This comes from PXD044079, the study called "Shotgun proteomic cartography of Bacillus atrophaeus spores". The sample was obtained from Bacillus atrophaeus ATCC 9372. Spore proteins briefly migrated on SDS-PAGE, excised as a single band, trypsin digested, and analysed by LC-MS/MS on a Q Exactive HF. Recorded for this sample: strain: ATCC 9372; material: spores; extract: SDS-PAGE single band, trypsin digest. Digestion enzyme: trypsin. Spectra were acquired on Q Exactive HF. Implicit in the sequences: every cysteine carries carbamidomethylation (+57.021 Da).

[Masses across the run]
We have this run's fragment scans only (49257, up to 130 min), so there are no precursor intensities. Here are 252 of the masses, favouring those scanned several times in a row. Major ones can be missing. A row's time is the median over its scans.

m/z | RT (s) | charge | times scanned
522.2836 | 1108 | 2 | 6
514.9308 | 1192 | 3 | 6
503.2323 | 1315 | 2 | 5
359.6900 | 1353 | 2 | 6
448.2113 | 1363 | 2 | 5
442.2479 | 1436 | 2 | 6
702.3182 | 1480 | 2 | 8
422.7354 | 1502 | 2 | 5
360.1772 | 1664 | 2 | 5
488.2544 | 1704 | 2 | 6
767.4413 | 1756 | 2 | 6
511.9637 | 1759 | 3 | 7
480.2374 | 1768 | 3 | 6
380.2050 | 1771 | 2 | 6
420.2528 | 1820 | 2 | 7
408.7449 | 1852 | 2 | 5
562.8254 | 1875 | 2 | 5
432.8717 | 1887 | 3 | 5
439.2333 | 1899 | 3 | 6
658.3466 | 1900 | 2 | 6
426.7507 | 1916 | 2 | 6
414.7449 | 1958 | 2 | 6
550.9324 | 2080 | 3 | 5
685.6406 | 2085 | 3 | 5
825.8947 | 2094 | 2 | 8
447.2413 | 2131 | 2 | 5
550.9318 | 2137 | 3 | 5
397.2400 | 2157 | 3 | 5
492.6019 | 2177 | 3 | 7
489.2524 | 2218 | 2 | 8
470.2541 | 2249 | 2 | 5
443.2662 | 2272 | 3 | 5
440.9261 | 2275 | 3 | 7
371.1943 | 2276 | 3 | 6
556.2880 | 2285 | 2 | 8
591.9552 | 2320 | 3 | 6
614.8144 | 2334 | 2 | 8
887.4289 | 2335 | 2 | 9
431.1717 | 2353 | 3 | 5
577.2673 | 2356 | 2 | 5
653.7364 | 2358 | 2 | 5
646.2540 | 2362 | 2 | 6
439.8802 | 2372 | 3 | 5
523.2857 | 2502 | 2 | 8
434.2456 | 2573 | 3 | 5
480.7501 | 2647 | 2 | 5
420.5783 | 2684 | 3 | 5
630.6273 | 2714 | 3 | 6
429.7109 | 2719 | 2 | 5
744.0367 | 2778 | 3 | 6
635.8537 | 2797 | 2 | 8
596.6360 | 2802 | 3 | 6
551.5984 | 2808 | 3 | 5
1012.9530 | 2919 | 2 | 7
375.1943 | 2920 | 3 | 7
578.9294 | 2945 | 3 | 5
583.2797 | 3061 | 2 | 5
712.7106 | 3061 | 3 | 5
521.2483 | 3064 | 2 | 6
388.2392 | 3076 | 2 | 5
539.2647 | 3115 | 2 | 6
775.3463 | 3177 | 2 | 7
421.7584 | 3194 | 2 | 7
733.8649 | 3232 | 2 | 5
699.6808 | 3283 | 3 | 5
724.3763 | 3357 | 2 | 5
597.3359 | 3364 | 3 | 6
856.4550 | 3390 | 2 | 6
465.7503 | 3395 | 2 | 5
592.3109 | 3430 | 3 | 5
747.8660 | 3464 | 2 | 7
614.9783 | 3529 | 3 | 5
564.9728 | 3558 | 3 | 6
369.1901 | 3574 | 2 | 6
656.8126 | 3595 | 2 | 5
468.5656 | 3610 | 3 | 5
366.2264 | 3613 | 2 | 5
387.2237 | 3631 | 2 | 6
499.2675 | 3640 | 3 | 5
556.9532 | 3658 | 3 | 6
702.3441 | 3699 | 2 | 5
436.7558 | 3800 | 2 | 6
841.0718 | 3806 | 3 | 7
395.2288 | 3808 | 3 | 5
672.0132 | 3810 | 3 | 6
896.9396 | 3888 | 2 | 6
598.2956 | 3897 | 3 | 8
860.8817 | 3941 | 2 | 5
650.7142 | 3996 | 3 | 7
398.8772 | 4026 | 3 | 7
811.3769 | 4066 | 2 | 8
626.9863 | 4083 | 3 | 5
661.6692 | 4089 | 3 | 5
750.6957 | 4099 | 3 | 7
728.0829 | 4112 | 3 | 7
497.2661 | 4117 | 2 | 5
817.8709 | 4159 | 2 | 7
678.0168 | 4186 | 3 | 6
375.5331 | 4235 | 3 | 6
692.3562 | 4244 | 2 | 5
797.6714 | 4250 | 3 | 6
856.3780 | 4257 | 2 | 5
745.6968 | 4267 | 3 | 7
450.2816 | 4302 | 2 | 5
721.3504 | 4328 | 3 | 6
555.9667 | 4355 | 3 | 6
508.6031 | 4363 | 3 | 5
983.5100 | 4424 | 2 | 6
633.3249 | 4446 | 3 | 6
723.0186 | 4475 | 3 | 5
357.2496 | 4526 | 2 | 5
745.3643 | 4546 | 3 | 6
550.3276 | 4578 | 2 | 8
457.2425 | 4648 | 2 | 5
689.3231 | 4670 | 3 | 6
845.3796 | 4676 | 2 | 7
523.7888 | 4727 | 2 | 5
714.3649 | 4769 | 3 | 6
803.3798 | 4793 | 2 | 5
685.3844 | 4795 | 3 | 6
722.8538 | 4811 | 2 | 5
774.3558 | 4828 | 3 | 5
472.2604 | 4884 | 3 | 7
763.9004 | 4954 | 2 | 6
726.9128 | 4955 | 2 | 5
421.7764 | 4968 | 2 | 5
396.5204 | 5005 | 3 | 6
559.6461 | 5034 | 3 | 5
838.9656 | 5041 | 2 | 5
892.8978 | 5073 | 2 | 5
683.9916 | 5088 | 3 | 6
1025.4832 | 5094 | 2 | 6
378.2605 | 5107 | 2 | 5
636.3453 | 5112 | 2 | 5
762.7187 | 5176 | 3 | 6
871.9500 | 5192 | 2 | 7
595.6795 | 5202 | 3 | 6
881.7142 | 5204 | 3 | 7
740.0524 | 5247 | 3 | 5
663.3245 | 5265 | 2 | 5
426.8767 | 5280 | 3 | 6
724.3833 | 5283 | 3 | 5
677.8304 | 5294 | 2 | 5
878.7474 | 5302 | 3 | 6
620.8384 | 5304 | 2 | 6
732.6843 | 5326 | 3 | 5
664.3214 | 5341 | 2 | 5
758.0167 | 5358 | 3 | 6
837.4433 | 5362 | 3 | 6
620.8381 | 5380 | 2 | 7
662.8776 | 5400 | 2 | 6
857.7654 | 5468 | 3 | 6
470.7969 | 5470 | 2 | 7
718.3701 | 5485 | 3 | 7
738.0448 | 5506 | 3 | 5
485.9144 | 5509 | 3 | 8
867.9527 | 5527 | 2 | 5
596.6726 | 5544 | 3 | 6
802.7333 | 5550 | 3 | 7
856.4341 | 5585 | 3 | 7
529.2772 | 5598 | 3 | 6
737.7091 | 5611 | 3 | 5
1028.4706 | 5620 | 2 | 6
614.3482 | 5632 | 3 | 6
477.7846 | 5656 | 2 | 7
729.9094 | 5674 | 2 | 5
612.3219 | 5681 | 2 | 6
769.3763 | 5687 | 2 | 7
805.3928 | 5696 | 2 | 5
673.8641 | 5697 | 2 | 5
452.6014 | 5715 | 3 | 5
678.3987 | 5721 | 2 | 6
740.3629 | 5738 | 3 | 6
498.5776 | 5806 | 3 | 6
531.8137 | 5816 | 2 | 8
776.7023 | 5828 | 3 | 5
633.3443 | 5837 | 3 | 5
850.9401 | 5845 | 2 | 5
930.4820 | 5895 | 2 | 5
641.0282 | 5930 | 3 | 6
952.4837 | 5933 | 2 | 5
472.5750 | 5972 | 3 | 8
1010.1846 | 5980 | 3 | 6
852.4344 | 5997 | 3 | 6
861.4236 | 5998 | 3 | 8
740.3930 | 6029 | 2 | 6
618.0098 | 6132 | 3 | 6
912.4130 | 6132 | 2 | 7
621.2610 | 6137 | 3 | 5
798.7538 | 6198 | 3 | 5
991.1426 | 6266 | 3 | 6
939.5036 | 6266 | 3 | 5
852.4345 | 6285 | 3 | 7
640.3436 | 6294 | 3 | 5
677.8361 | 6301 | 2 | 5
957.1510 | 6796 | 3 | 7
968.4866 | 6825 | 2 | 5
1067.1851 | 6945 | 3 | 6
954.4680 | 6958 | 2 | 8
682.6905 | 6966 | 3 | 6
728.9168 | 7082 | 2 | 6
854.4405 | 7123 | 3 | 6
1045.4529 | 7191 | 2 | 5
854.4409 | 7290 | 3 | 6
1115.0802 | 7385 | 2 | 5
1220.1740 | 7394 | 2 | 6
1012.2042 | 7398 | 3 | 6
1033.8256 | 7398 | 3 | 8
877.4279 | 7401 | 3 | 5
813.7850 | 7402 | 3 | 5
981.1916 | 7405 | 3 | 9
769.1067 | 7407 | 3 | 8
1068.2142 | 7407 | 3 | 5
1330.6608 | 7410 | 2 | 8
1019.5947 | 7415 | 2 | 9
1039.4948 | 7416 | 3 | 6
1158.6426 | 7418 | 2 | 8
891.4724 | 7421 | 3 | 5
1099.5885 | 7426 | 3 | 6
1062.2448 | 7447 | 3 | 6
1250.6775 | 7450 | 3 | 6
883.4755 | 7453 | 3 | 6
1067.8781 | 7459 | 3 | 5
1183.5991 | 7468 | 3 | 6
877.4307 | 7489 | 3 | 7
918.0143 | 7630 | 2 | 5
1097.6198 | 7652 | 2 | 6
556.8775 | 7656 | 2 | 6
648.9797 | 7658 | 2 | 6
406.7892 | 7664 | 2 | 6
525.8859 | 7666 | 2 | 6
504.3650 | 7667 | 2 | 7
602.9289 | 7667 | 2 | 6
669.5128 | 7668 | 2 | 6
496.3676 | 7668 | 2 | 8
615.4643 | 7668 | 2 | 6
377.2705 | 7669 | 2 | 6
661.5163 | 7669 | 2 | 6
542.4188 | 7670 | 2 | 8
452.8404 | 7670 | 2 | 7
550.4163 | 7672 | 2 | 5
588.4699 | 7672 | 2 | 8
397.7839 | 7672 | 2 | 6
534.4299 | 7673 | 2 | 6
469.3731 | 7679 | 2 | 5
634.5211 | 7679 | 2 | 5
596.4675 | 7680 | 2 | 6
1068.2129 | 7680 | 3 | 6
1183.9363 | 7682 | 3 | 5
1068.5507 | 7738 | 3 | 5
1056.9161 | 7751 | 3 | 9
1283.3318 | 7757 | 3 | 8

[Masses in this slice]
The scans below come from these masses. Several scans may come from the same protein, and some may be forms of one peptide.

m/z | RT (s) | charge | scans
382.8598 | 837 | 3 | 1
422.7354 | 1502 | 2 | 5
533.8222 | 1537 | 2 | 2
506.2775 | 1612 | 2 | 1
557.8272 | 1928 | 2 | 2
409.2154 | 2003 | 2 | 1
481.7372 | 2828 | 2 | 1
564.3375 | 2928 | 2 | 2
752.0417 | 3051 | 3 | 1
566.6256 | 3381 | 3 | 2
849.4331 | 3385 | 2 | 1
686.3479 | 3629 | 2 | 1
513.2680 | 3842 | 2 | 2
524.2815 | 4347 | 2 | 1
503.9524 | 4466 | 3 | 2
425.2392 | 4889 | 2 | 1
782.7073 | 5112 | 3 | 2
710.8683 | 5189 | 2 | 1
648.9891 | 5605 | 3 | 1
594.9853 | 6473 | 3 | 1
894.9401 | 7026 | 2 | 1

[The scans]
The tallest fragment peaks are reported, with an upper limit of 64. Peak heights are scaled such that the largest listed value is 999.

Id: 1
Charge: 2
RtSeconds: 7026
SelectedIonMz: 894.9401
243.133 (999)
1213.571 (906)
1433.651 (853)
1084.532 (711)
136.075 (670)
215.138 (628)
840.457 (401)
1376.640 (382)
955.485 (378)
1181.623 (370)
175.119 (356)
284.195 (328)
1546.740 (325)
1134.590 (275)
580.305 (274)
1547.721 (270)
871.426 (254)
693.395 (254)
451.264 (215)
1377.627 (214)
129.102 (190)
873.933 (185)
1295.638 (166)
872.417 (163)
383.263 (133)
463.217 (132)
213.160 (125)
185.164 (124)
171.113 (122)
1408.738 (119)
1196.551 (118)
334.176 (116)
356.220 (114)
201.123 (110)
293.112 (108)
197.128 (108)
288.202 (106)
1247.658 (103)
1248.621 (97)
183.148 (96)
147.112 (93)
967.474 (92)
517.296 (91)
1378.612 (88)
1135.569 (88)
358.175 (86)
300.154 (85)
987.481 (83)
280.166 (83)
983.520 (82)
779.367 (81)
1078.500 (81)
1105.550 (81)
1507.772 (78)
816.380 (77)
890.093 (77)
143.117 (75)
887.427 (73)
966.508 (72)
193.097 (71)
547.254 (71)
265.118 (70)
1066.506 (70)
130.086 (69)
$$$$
Peak identities: 175.12 = y1 | 288.20 = y2 | 451.26 = y3 | 580.31 = y4 | 693.40 = y5 | 840.46 = y6 | 955.49 = y7 | 1084.53 = y8 | 1213.57 = y9 | 1376.64 = y10 | 1433.65 = y11 | 1546.74 = y12 | 243.13 = b2 | 356.22 = b3 | 1066.51 = y8-H2O | 1196.55 = y9-NH3 | 816.38 = b7-H2O | 215.14 = a2 | 143.12 = int LG-CO | 171.11 = int LG | 265.12 = int YE-CO | 293.11 = int YE | 300.15 = int ELG | 334.18 = int LGY | 463.22 = int ELGY | 136.08 = imm(Y)
Match: LELGYEEDFIEYLR
Confidence: secure, 99%
Protein: Nicotinate phosphoribosyltransferase (BATR1942_13725, A0ABM5M0H2)

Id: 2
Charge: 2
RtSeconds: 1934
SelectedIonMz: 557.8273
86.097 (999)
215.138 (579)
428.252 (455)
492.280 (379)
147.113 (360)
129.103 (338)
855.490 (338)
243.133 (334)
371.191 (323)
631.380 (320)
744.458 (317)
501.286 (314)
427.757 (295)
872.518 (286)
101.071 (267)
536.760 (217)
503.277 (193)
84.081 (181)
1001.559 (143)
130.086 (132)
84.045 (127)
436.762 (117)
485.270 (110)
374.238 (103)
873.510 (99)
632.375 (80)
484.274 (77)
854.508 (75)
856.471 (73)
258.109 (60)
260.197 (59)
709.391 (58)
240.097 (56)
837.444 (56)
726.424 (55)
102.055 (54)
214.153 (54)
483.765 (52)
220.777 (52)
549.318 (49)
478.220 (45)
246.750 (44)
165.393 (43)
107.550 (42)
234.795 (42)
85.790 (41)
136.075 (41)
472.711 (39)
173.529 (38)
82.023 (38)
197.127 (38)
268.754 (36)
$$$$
Peak identities: 147.11 = y1 | 260.20 = y2 | 374.24 = y3 | 503.28 = y4 | 631.38 = y5 | 744.46 = y6 | 872.52 = y7 | 436.76 = y7++ | 1001.56 = y8 | 501.29 = y8++ | 243.13 = b2 | 371.19 = b3 | 484.27 = b4 | 129.10 = y1-H2O | 130.09 = y1-NH3 | 485.27 = y4-H2O | 854.51 = y7-H2O | 855.49 = y7-NH3 | 427.76 = y7-H2O++ | 428.25 = y7-NH3++ | 492.28 = y8-H2O++ | 837.44 = b7-H2O | 215.14 = a2 | 549.32 = prec-NH3++ | 240.10 = int EQ-H2O | 258.11 = int EQ | 84.05 = imm(E-H2O) | 84.08 = imm(K-NH3) | 86.10 = imm(L/I) | 101.07 = imm(Q) | 102.06 = imm(E)
Match: IEQLKENIK
Confidence: secure, 99%
Protein: NADPH-dependent aldo-keto reductase (BATR1942_10100, A0ABM5LYE0)

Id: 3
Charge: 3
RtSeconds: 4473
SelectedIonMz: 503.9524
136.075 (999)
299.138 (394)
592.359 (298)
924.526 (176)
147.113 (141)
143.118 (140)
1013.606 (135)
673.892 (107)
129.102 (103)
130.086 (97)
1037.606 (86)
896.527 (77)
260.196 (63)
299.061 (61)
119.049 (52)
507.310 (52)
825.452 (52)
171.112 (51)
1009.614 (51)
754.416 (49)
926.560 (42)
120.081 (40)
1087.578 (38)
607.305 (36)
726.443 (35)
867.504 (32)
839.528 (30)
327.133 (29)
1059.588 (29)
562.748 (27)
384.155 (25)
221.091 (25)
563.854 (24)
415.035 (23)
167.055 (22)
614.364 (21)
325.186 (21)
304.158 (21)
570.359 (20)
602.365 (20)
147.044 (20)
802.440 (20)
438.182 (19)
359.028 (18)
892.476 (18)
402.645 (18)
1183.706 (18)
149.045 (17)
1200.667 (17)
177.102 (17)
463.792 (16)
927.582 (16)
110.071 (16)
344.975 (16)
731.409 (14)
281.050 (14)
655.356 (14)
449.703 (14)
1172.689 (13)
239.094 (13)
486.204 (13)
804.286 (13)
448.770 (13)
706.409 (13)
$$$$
Peak identities: 147.11 = y1 | 260.20 = y2 | 570.36 = y5 | 463.79 = y8++ | 1013.61 = y9 | 507.31 = y9++ | 563.85 = y10++ | 1183.71 = y11 | 592.36 = y11++ | 673.89 = y12++ | 327.13 = b2 | 384.16 = b3 | 129.10 = y1-H2O | 130.09 = y1-NH3 | 299.14 = a2 | 143.12 = int GI-CO | 171.11 = int GI | 221.09 = int YG | 136.08 = imm(Y)
Match: YYGISSIRPNVIK
Confidence: secure, 99%
Protein: NADPH-dependent aldo-keto reductase (BATR1942_10100, A0ABM5LYE0)

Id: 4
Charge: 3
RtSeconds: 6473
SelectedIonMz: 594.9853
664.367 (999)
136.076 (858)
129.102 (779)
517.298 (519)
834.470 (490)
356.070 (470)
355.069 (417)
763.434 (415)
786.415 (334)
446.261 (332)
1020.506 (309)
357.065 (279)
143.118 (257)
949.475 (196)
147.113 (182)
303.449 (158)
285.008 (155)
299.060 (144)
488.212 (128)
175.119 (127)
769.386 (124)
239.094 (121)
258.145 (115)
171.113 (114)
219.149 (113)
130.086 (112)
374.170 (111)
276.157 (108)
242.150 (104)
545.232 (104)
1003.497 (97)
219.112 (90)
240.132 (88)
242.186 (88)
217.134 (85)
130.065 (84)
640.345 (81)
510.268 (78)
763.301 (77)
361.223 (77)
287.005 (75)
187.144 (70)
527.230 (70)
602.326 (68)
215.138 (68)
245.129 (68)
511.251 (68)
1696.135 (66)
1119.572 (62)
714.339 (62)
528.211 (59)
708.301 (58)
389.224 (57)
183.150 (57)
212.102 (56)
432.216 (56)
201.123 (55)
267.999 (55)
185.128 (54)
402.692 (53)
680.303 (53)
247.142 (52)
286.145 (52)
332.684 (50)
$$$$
Peak identities: 147.11 = y1 | 276.16 = y2 | 446.26 = y4 | 517.30 = y5 | 664.37 = y6 | 332.68 = y6++ | 763.43 = y7 | 834.47 = y8 | 242.19 = b2 | 786.42 = b7 | 949.48 = b8 | 1020.51 = b9 | 1119.57 = b10 | 129.10 = y1-H2O | 130.09 = y1-NH3 | 258.15 = y2-H2O | 714.34 = y13-NH3++ | 769.39 = b7-NH3 | 143.12 = int AV-CO | 171.11 = int AV | 217.13 = int PF-CO | 219.11 = int FA | 219.15 = int VF-CO | 242.15 = int AGL | 245.13 = int PF | 247.14 = int VF | 374.17 = int PFE | 488.21 = int PFEN | 545.23 = int PFENG | 708.30 = int PFENGY | 136.08 = imm(Y)
Match: KLPFENGYAVFAGLEK
Confidence: secure, 99%
Protein: Nicotinate phosphoribosyltransferase (BATR1942_13725, A0ABM5M0H2)

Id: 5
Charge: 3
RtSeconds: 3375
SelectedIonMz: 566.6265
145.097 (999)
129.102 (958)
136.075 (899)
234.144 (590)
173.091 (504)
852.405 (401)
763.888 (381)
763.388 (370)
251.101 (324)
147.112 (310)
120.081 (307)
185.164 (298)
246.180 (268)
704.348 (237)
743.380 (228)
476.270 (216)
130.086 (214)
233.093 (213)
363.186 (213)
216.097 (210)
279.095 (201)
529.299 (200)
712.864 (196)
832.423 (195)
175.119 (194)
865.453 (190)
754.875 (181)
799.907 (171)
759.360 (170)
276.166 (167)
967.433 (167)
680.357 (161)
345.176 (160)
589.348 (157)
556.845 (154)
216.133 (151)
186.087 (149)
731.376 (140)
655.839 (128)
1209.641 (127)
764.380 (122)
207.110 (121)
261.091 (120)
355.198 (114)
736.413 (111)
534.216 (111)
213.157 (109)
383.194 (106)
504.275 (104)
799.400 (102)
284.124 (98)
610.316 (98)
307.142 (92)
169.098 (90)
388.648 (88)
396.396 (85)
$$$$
Peak identities: 147.11 = y1 | 234.14 = y2 | 363.19 = y3 | 476.27 = y4 | 589.35 = y5 | 736.41 = y6 | 865.45 = y7 | 1209.64 = y10 | 655.84 = y11++ | 712.86 = y12++ | 763.39 = y13++ | 173.09 = b2 | 129.10 = y1-H2O | 130.09 = y1-NH3 | 216.13 = y2-H2O | 345.18 = y3-H2O | 704.35 = y12-NH3++ | 754.88 = y13-NH3++ | 145.10 = a2 | 216.10 = int TN | 120.08 = imm(F) | 763.89 = y13++ M+1
Match: TATNTTDKEFLLESK
Confidence: secure, 99%
Protein: YodJ (BATR1942_08505, A0ABN3ZAT1)

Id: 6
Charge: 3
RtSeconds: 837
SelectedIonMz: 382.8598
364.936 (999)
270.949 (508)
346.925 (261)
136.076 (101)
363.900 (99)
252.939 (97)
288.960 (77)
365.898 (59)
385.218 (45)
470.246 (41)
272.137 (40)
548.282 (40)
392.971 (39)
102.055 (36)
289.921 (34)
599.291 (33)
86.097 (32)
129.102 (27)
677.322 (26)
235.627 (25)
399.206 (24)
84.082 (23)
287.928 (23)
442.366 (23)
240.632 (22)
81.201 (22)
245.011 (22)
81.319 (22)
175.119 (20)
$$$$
Peak identities: 399.21 = y3 | 470.25 = y4 | 235.63 = y4++ | 599.29 = y5 | 272.14 = b2 | 385.22 = b3 | 548.28 = b4 | 677.32 = b5 | 86.10 = imm(L/I) | 102.06 = imm(E) | 136.08 = imm(Y)
Match: RDIYEAHRS
Confidence: probable, 90%
Protein: NADPH-dependent aldo-keto reductase (BATR1942_10100, A0ABM5LYE0)

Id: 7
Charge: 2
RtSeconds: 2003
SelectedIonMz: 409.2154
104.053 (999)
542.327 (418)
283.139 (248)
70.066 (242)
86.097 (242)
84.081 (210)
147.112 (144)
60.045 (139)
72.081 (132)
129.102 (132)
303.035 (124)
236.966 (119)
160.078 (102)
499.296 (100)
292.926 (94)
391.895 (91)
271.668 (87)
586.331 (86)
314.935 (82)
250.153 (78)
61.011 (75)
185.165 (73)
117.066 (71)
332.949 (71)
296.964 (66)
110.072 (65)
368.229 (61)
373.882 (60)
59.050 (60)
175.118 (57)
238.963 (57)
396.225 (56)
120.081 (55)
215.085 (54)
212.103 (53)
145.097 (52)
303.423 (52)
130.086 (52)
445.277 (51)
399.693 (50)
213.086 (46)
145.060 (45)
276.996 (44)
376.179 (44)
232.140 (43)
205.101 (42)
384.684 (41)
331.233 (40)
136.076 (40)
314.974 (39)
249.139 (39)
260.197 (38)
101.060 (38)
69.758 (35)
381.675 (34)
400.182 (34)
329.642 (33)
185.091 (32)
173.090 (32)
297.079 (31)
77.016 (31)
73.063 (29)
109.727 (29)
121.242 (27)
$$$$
Peak identities: 147.11 = y1 | 260.20 = y2 | 331.23 = y3 | 445.28 = y4 | 542.33 = y5 | 271.67 = y5++ | 145.06 = b2 | 129.10 = y1-H2O | 130.09 = y1-NH3 | 60.05 = a1 | 117.07 = a2 | 212.10 = int PN | 283.14 = int PNA | 396.23 = int PNAI | 70.07 = imm(P) | 84.08 = imm(K-NH3) | 86.10 = imm(L/I) | 104.05 = imm(M)
Match: SGMPNAIK
Confidence: secure, 99%
Protein: Nicotinate phosphoribosyltransferase (BATR1942_13725, A0ABM5M0H2)

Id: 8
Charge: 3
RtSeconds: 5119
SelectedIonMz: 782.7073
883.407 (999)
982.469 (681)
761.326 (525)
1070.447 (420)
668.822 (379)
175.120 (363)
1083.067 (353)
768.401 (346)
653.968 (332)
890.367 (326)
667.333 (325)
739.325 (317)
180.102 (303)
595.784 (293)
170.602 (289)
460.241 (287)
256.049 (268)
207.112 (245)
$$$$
Peak identities: 175.12 = y1 | 667.33 = y5 | 768.40 = y6 | 883.41 = y7 | 982.47 = y8 | 207.11 = a2
Match: YAETHKDCVFLVDTYDTIR
Confidence: probable, 90%
Protein: Nicotinate phosphoribosyltransferase (BATR1942_13725, A0ABM5M0H2)

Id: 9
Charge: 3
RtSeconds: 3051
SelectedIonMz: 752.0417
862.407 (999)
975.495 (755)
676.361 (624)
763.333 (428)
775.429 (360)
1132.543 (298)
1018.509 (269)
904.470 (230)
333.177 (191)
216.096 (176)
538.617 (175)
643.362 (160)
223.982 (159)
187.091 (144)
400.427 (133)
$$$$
Peak identities: 333.18 = y3 | 676.36 = y6 | 775.43 = y7 | 904.47 = y8 | 1018.51 = y9 | 1132.54 = y10 | 763.33 = b6 | 862.41 = b7 | 975.50 = b8 | 216.10 = int SQ
Match: AYDRQEVIFNNEVSQKGEK
Confidence: secure, 99%
Protein: YodJ (BATR1942_08505, A0ABN3ZAT1)

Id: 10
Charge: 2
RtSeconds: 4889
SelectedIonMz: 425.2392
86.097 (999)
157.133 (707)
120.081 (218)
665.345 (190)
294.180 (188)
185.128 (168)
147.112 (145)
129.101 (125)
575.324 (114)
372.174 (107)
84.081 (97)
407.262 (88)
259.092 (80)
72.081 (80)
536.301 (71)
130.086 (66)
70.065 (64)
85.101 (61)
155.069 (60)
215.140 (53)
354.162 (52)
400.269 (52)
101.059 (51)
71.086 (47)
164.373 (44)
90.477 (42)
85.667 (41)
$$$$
Peak identities: 147.11 = y1 | 294.18 = y2 | 407.26 = y3 | 536.30 = y4 | 665.35 = y5 | 185.13 = b2 | 129.10 = y1-H2O | 130.09 = y1-NH3 | 157.13 = a2 | 259.09 = int EE | 354.16 = int LEE-H2O | 372.17 = int LEE | 84.08 = imm(K-NH3) | 86.10 = imm(L/I) | 120.08 = imm(F)
Match: ALEELFK
Confidence: secure, 99%
Protein: YodJ (BATR1942_08505, A0ABN3ZAT1)

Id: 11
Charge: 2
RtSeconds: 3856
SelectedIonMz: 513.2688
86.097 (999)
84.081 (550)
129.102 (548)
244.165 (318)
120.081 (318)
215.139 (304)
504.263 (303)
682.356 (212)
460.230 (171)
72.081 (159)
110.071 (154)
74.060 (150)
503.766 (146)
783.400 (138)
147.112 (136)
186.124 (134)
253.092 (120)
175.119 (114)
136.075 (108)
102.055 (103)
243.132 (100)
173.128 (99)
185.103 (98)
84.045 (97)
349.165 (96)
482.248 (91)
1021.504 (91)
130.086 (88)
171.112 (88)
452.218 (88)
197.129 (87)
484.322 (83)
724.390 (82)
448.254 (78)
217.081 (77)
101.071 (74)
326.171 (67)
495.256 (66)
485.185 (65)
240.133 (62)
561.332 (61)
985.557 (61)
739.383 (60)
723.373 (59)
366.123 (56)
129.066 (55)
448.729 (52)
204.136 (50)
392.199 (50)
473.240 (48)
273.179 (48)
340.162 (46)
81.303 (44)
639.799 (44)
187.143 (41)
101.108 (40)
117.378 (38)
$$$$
Peak identities: no assignments
Match: no peptide assigned

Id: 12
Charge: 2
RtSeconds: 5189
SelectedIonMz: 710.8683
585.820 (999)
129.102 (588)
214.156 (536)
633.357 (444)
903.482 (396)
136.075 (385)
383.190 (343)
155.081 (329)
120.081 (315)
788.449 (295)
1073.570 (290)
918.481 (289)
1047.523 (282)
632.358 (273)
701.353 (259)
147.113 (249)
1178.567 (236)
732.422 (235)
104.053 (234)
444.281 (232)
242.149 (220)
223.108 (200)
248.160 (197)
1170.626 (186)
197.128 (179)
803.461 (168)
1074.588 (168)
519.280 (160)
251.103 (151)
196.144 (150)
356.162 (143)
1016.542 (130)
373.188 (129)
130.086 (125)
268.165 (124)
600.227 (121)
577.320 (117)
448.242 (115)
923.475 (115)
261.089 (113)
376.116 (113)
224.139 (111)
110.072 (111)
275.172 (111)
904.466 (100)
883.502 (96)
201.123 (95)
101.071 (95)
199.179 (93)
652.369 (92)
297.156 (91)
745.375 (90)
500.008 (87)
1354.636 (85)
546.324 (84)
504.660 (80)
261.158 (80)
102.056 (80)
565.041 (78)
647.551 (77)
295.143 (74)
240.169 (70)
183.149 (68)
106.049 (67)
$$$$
Peak identities: 147.11 = y1 | 248.16 = y2 | 448.24 = y4 | 519.28 = y5 | 632.36 = y6 | 788.45 = y8 | 903.48 = y9 | 1016.54 = y10 | 1073.57 = y11 | 1170.63 = y12 | 585.82 = y12++ | 251.10 = b2 | 129.10 = y1-H2O | 130.09 = y1-NH3 | 223.11 = a2 | 268.17 = int PGL | 383.19 = int PGLD | 102.06 = imm(E) | 136.08 = imm(Y)
Match: YSPGLDGVIAAETK
Confidence: secure, 99%
Protein: Citrate synthase (BATR1942_10375, A0ABN3ZFI8)
Likely co-fragmented peptide: QLMEDAVSSALQK, 2+, precursor 710.36. Ions: 242.15 = b2 | 275.17 = y2 | 373.19 = b3 | 546.32 = y5 | 633.36 = y6 | 732.42 = y7 | 803.46 = y8 | 918.48 = y9 | 1047.52 = y10 | 1178.57 = y11

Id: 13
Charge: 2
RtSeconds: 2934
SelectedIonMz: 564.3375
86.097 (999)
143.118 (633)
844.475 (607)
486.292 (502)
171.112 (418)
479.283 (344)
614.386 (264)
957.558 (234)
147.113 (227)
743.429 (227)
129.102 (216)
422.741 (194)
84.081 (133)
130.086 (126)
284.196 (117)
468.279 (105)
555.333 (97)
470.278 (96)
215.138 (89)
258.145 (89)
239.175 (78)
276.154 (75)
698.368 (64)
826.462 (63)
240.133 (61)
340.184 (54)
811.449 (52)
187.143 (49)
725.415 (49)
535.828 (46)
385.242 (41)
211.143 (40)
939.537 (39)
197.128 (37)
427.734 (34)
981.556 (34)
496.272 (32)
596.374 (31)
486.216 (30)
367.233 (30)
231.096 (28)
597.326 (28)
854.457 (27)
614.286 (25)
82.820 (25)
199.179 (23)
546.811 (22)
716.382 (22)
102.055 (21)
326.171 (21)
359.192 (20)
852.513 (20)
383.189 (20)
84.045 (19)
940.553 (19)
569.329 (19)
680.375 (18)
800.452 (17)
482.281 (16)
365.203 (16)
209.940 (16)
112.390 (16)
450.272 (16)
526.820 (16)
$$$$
Peak identities: 147.11 = y1 | 276.15 = y2 | 486.29 = y4 | 614.39 = y5 | 743.43 = y6 | 844.48 = y7 | 422.74 = y7++ | 957.56 = y8 | 479.28 = y8++ | 535.83 = y9++ | 171.11 = b2 | 284.20 = b3 | 385.24 = b4 | 852.51 = b8 | 981.56 = b9 | 129.10 = y1-H2O | 130.09 = y1-NH3 | 258.15 = y2-H2O | 468.28 = y4-H2O | 596.37 = y5-H2O | 725.42 = y6-H2O | 826.46 = y7-H2O | 470.28 = y8-H2O++ | 526.82 = y9-H2O++ | 367.23 = b4-H2O | 496.27 = b5-H2O | 482.28 = b9-H2O++ | 143.12 = a2 | 555.33 = prec-H2O++ | 187.14 = int LT-CO | 197.13 = int LT-H2O | 211.14 = int PL | 215.14 = int LT | 231.10 = int TE | 340.18 = int PLE | 359.19 = int TEK | 84.05 = imm(E-H2O) | 84.08 = imm(K-NH3) | 86.10 = imm(L/I) | 102.06 = imm(E)
Match: GLLTEKPLEK
Confidence: secure, 99%
Protein: NADPH-dependent aldo-keto reductase (BATR1942_10100, A0ABM5LYE0)

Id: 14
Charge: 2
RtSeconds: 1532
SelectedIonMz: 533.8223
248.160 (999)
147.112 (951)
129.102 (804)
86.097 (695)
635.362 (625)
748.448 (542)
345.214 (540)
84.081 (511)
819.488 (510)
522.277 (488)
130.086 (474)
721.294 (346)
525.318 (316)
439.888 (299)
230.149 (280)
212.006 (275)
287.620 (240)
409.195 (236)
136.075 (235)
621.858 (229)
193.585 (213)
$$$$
Peak identities: 147.11 = y1 | 248.16 = y2 | 409.20 = b3 | 522.28 = b4 | 635.36 = b5 | 748.45 = b6 | 819.49 = b7 | 129.10 = y1-H2O | 130.09 = y1-NH3 | 230.15 = y2-H2O | 84.08 = imm(K-NH3) | 86.10 = imm(L/I)
Match: RHDIILATK
Confidence: secure, 99%
Protein: NADPH-dependent aldo-keto reductase (BATR1942_10100, A0ABM5LYE0)

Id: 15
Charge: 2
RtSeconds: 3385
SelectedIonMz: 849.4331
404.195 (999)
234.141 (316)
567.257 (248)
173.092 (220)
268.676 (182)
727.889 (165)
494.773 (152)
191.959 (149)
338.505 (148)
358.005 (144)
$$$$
Peak identities: 234.14 = y2 | 173.09 = b2
Match: TATNTTDKEFLLESK
Confidence: uncertain, 60%
Protein: YodJ (BATR1942_08505, A0ABN3ZAT1), if the peptide is right

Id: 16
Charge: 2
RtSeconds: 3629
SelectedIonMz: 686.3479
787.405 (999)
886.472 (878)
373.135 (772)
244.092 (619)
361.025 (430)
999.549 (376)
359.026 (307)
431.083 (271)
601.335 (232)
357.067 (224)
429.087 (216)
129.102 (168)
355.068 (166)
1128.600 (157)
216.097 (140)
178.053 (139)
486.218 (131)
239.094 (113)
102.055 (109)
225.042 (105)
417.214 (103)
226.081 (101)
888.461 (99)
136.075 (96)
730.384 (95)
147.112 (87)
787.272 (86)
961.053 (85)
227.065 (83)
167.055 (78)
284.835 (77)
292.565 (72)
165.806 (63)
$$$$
Peak identities: 601.34 = y5 | 730.38 = y6 | 787.41 = y7 | 886.47 = y8 | 999.55 = y9 | 1128.60 = y10 | 244.09 = b2 | 373.14 = b3 | 486.22 = b4 | 226.08 = b2-H2O | 227.07 = b2-NH3 | 216.10 = a2 | 102.06 = imm(E)
Match: NEEIVGEAIQNR
Confidence: secure, 99%
Protein: NADPH-dependent aldo-keto reductase (BATR1942_10100, A0ABM5LYE0)

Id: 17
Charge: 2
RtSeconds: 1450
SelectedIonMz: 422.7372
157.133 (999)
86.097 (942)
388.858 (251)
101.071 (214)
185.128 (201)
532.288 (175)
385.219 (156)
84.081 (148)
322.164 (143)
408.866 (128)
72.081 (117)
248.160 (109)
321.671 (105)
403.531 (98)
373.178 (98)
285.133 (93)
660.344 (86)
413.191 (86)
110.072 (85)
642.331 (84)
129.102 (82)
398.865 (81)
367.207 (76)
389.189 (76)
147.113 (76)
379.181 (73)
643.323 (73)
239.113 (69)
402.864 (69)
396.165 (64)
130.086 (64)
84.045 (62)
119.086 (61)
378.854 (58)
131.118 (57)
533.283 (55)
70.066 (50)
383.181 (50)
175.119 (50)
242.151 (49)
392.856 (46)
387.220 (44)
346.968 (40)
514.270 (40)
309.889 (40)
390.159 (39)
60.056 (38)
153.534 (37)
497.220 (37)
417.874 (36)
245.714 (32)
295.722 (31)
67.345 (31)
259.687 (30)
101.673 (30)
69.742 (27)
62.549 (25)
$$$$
Peak identities: 147.11 = y1 | 248.16 = y2 | 385.22 = y3 | 532.29 = y4 | 660.34 = y5 | 387.22 = y6++ | 185.13 = b2 | 129.10 = y1-H2O | 130.09 = y1-NH3 | 367.21 = y3-H2O | 642.33 = y5-H2O | 643.32 = y5-NH3 | 321.67 = y5-H2O++ | 322.16 = y5-NH3++ | 157.13 = a2 | 239.11 = int HT | 242.15 = int LQ | 285.13 = int FH | 413.19 = int QFH | 84.05 = imm(Q-NH3) | 84.08 = imm(K-NH3) | 86.10 = imm(L/I) | 101.07 = imm(Q) | 110.07 = imm(H)
Match: ALQFHTK
Confidence: secure, 99%
Protein: NADPH-dependent aldo-keto reductase (BATR1942_10100, A0ABM5LYE0)

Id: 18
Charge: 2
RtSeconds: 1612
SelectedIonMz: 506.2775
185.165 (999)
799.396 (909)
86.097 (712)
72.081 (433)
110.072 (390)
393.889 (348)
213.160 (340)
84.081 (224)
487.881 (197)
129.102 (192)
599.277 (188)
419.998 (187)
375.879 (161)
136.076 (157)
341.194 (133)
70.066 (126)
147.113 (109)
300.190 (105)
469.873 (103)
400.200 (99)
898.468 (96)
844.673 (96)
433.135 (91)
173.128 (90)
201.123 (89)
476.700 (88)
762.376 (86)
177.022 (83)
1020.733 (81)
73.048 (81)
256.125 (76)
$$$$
Peak identities: 147.11 = y1 | 341.19 = y3 | 599.28 = y5 | 799.40 = y7 | 400.20 = y7++ | 898.47 = y8 | 213.16 = b2 | 300.19 = b3 | 129.10 = y1-H2O | 185.17 = a2 | 173.13 = int SI-CO | 201.12 = int SI | 72.08 = imm(V) | 84.08 = imm(K-NH3) | 86.10 = imm(L/I) | 110.07 = imm(H)
Match: LVSIEEHGK
Confidence: secure, 99%
Protein: Nicotinate phosphoribosyltransferase (BATR1942_13725, A0ABM5M0H2)

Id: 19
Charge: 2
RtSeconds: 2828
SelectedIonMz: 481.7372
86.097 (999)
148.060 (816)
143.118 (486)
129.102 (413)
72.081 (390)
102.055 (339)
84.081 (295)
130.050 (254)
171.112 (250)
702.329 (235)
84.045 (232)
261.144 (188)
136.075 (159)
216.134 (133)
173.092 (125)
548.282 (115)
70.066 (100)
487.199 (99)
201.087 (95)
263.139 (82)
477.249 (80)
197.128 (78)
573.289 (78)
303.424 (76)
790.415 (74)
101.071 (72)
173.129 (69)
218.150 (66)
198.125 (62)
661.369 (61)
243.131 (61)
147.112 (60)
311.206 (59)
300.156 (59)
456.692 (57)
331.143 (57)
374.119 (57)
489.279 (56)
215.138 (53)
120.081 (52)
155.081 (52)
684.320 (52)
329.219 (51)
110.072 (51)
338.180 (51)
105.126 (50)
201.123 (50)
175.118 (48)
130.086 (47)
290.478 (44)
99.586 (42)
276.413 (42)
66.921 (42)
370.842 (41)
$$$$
Peak identities: 148.06 = y1 | 261.14 = y2 | 216.13 = b2 | 329.22 = b3 | 573.29 = b5 | 702.33 = b6 | 130.05 = y1-H2O | 243.13 = y2-H2O | 198.13 = b2-H2O | 311.21 = b3-H2O | 684.32 = b6-H2O | 374.12 = int DEE | 487.20 = int LDEE | 84.05 = imm(E-H2O) | 84.08 = imm(K-NH3) | 86.10 = imm(L/I) | 102.06 = imm(E)
Match: SKLDEELE
Confidence: secure, 99%
Protein: Nicotinate phosphoribosyltransferase (BATR1942_13725, A0ABM5M0H2)
Likely co-fragmented peptide: AVEIAMQAK, 2+, precursor 480.76. Ions: 147.11 = y1 | 171.11 = b2 | 218.15 = y2 | 300.16 = b3 | 477.25 = y4 | 548.28 = y5 | 661.37 = y6 | 790.42 = y7

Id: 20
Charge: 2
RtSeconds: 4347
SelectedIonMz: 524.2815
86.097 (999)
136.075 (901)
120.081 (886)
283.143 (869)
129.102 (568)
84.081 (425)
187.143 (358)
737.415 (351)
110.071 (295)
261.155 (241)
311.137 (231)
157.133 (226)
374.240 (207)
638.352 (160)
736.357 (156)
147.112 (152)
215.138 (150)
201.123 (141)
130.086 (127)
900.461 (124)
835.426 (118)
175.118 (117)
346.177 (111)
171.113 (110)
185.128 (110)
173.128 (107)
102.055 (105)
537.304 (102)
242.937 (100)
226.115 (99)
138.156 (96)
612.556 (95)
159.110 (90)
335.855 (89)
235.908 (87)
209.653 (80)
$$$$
Peak identities: 147.11 = y1 | 261.16 = y2 | 374.24 = y3 | 537.30 = y4 | 638.35 = y5 | 737.42 = y6 | 311.14 = b2 | 129.10 = y1-H2O | 130.09 = y1-NH3 | 283.14 = a2 | 173.13 = int VT-CO | 201.12 = int VT | 84.08 = imm(K-NH3) | 86.10 = imm(L/I) | 120.08 = imm(F) | 136.08 = imm(Y)
Match: FYVTYINK
Confidence: secure, 99%
Protein: Phage receptor protein (BATR1942_06655, A0ABM5LX42)

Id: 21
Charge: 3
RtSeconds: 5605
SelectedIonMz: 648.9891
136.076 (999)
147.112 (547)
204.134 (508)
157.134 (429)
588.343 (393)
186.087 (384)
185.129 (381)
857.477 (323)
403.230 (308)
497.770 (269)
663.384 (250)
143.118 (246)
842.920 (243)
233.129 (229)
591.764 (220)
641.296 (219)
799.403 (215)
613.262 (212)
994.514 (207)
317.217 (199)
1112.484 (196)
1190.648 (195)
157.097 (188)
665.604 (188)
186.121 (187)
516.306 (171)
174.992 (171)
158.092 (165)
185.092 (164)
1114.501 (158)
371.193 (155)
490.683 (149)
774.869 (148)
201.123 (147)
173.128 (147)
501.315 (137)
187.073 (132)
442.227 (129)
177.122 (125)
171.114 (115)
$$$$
Peak identities: 147.11 = y1 | 204.13 = y2 | 317.22 = y3 | 857.48 = y9 | 994.51 = y10 | 497.77 = y10++ | 1190.65 = y12 | 799.40 = y15++ | 842.92 = y16++ | 186.12 = y2-H2O | 233.13 = a2 | 136.08 = imm(Y)
Match: YPSMFEPVHGSAPDIIGK
Confidence: probable, 90%
Protein: D-malate dehydrogenase (decarboxylating) (BATR1942_18405, A0ABN3ZI31)

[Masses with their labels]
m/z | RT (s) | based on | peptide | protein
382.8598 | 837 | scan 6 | RDIYEAHRS | NADPH-dependent aldo-keto reductase (A0ABM5LYE0)
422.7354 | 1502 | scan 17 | ALQFHTK | NADPH-dependent aldo-keto reductase (A0ABM5LYE0)
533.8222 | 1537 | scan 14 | RHDIILATK | NADPH-dependent aldo-keto reductase (A0ABM5LYE0)
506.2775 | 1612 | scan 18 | LVSIEEHGK | Nicotinate phosphoribosyltransferase (A0ABM5M0H2)
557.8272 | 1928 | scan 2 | IEQLKENIK | NADPH-dependent aldo-keto reductase (A0ABM5LYE0)
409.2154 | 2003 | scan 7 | SGMPNAIK | Nicotinate phosphoribosyltransferase (A0ABM5M0H2)
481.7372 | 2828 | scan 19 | SKLDEELE | Nicotinate phosphoribosyltransferase (A0ABM5M0H2)
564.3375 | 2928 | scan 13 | GLLTEKPLEK | NADPH-dependent aldo-keto reductase (A0ABM5LYE0)
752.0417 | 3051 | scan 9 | AYDRQEVIFNNEVSQKGEK | YodJ (A0ABN3ZAT1)
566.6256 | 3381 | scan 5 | TATNTTDKEFLLESK | YodJ (A0ABN3ZAT1)
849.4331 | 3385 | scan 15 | TATNTTDKEFLLESK (uncertain) | YodJ (A0ABN3ZAT1), if the peptide is right
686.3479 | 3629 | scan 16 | NEEIVGEAIQNR | NADPH-dependent aldo-keto reductase (A0ABM5LYE0)
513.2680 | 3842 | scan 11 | no label | -
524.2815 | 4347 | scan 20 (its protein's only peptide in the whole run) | FYVTYINK | Phage receptor protein (A0ABM5LX42) (rests on one peptide)
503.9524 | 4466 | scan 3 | YYGISSIRPNVIK | NADPH-dependent aldo-keto reductase (A0ABM5LYE0)
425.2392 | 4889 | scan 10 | ALEELFK | YodJ (A0ABN3ZAT1)
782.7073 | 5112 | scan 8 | YAETHKDCVFLVDTYDTIR | Nicotinate phosphoribosyltransferase (A0ABM5M0H2)
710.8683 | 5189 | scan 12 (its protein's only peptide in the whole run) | YSPGLDGVIAAETK | Citrate synthase (A0ABN3ZFI8) (rests on one peptide)
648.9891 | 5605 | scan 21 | YPSMFEPVHGSAPDIIGK | D-malate dehydrogenase (decarboxylating) (A0ABN3ZI31)
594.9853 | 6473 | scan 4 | KLPFENGYAVFAGLEK | Nicotinate phosphoribosyltransferase (A0ABM5M0H2)
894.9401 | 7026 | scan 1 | LELGYEEDFIEYLR | Nicotinate phosphoribosyltransferase (A0ABM5M0H2)

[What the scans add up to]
- Scans 1, 4, 7, 8, 18 and 19: 6 peptides of Nicotinate phosphoribosyltransferase (BATR1942_13725, A0ABM5M0H2). These scans cover residues 43-58, 78-91, 221-247, 334-342 and 480-487 of its 487 residues.
- Scans 2, 3, 6, 13, 14, 16 and 17: 7 peptides of NADPH-dependent aldo-keto reductase (BATR1942_10100, A0ABM5LYE0). These scans cover residues 56-76, 145-157, 202-211, 269-277 and 291-306 of its 306 residues.
- Scans 5, 9 and 10: 3 peptides of YodJ (BATR1942_08505, A0ABN3ZAT1). These scans cover residues 75-89, 153-159 and 176-194 of its 296 residues. Scan 15 may belong here too.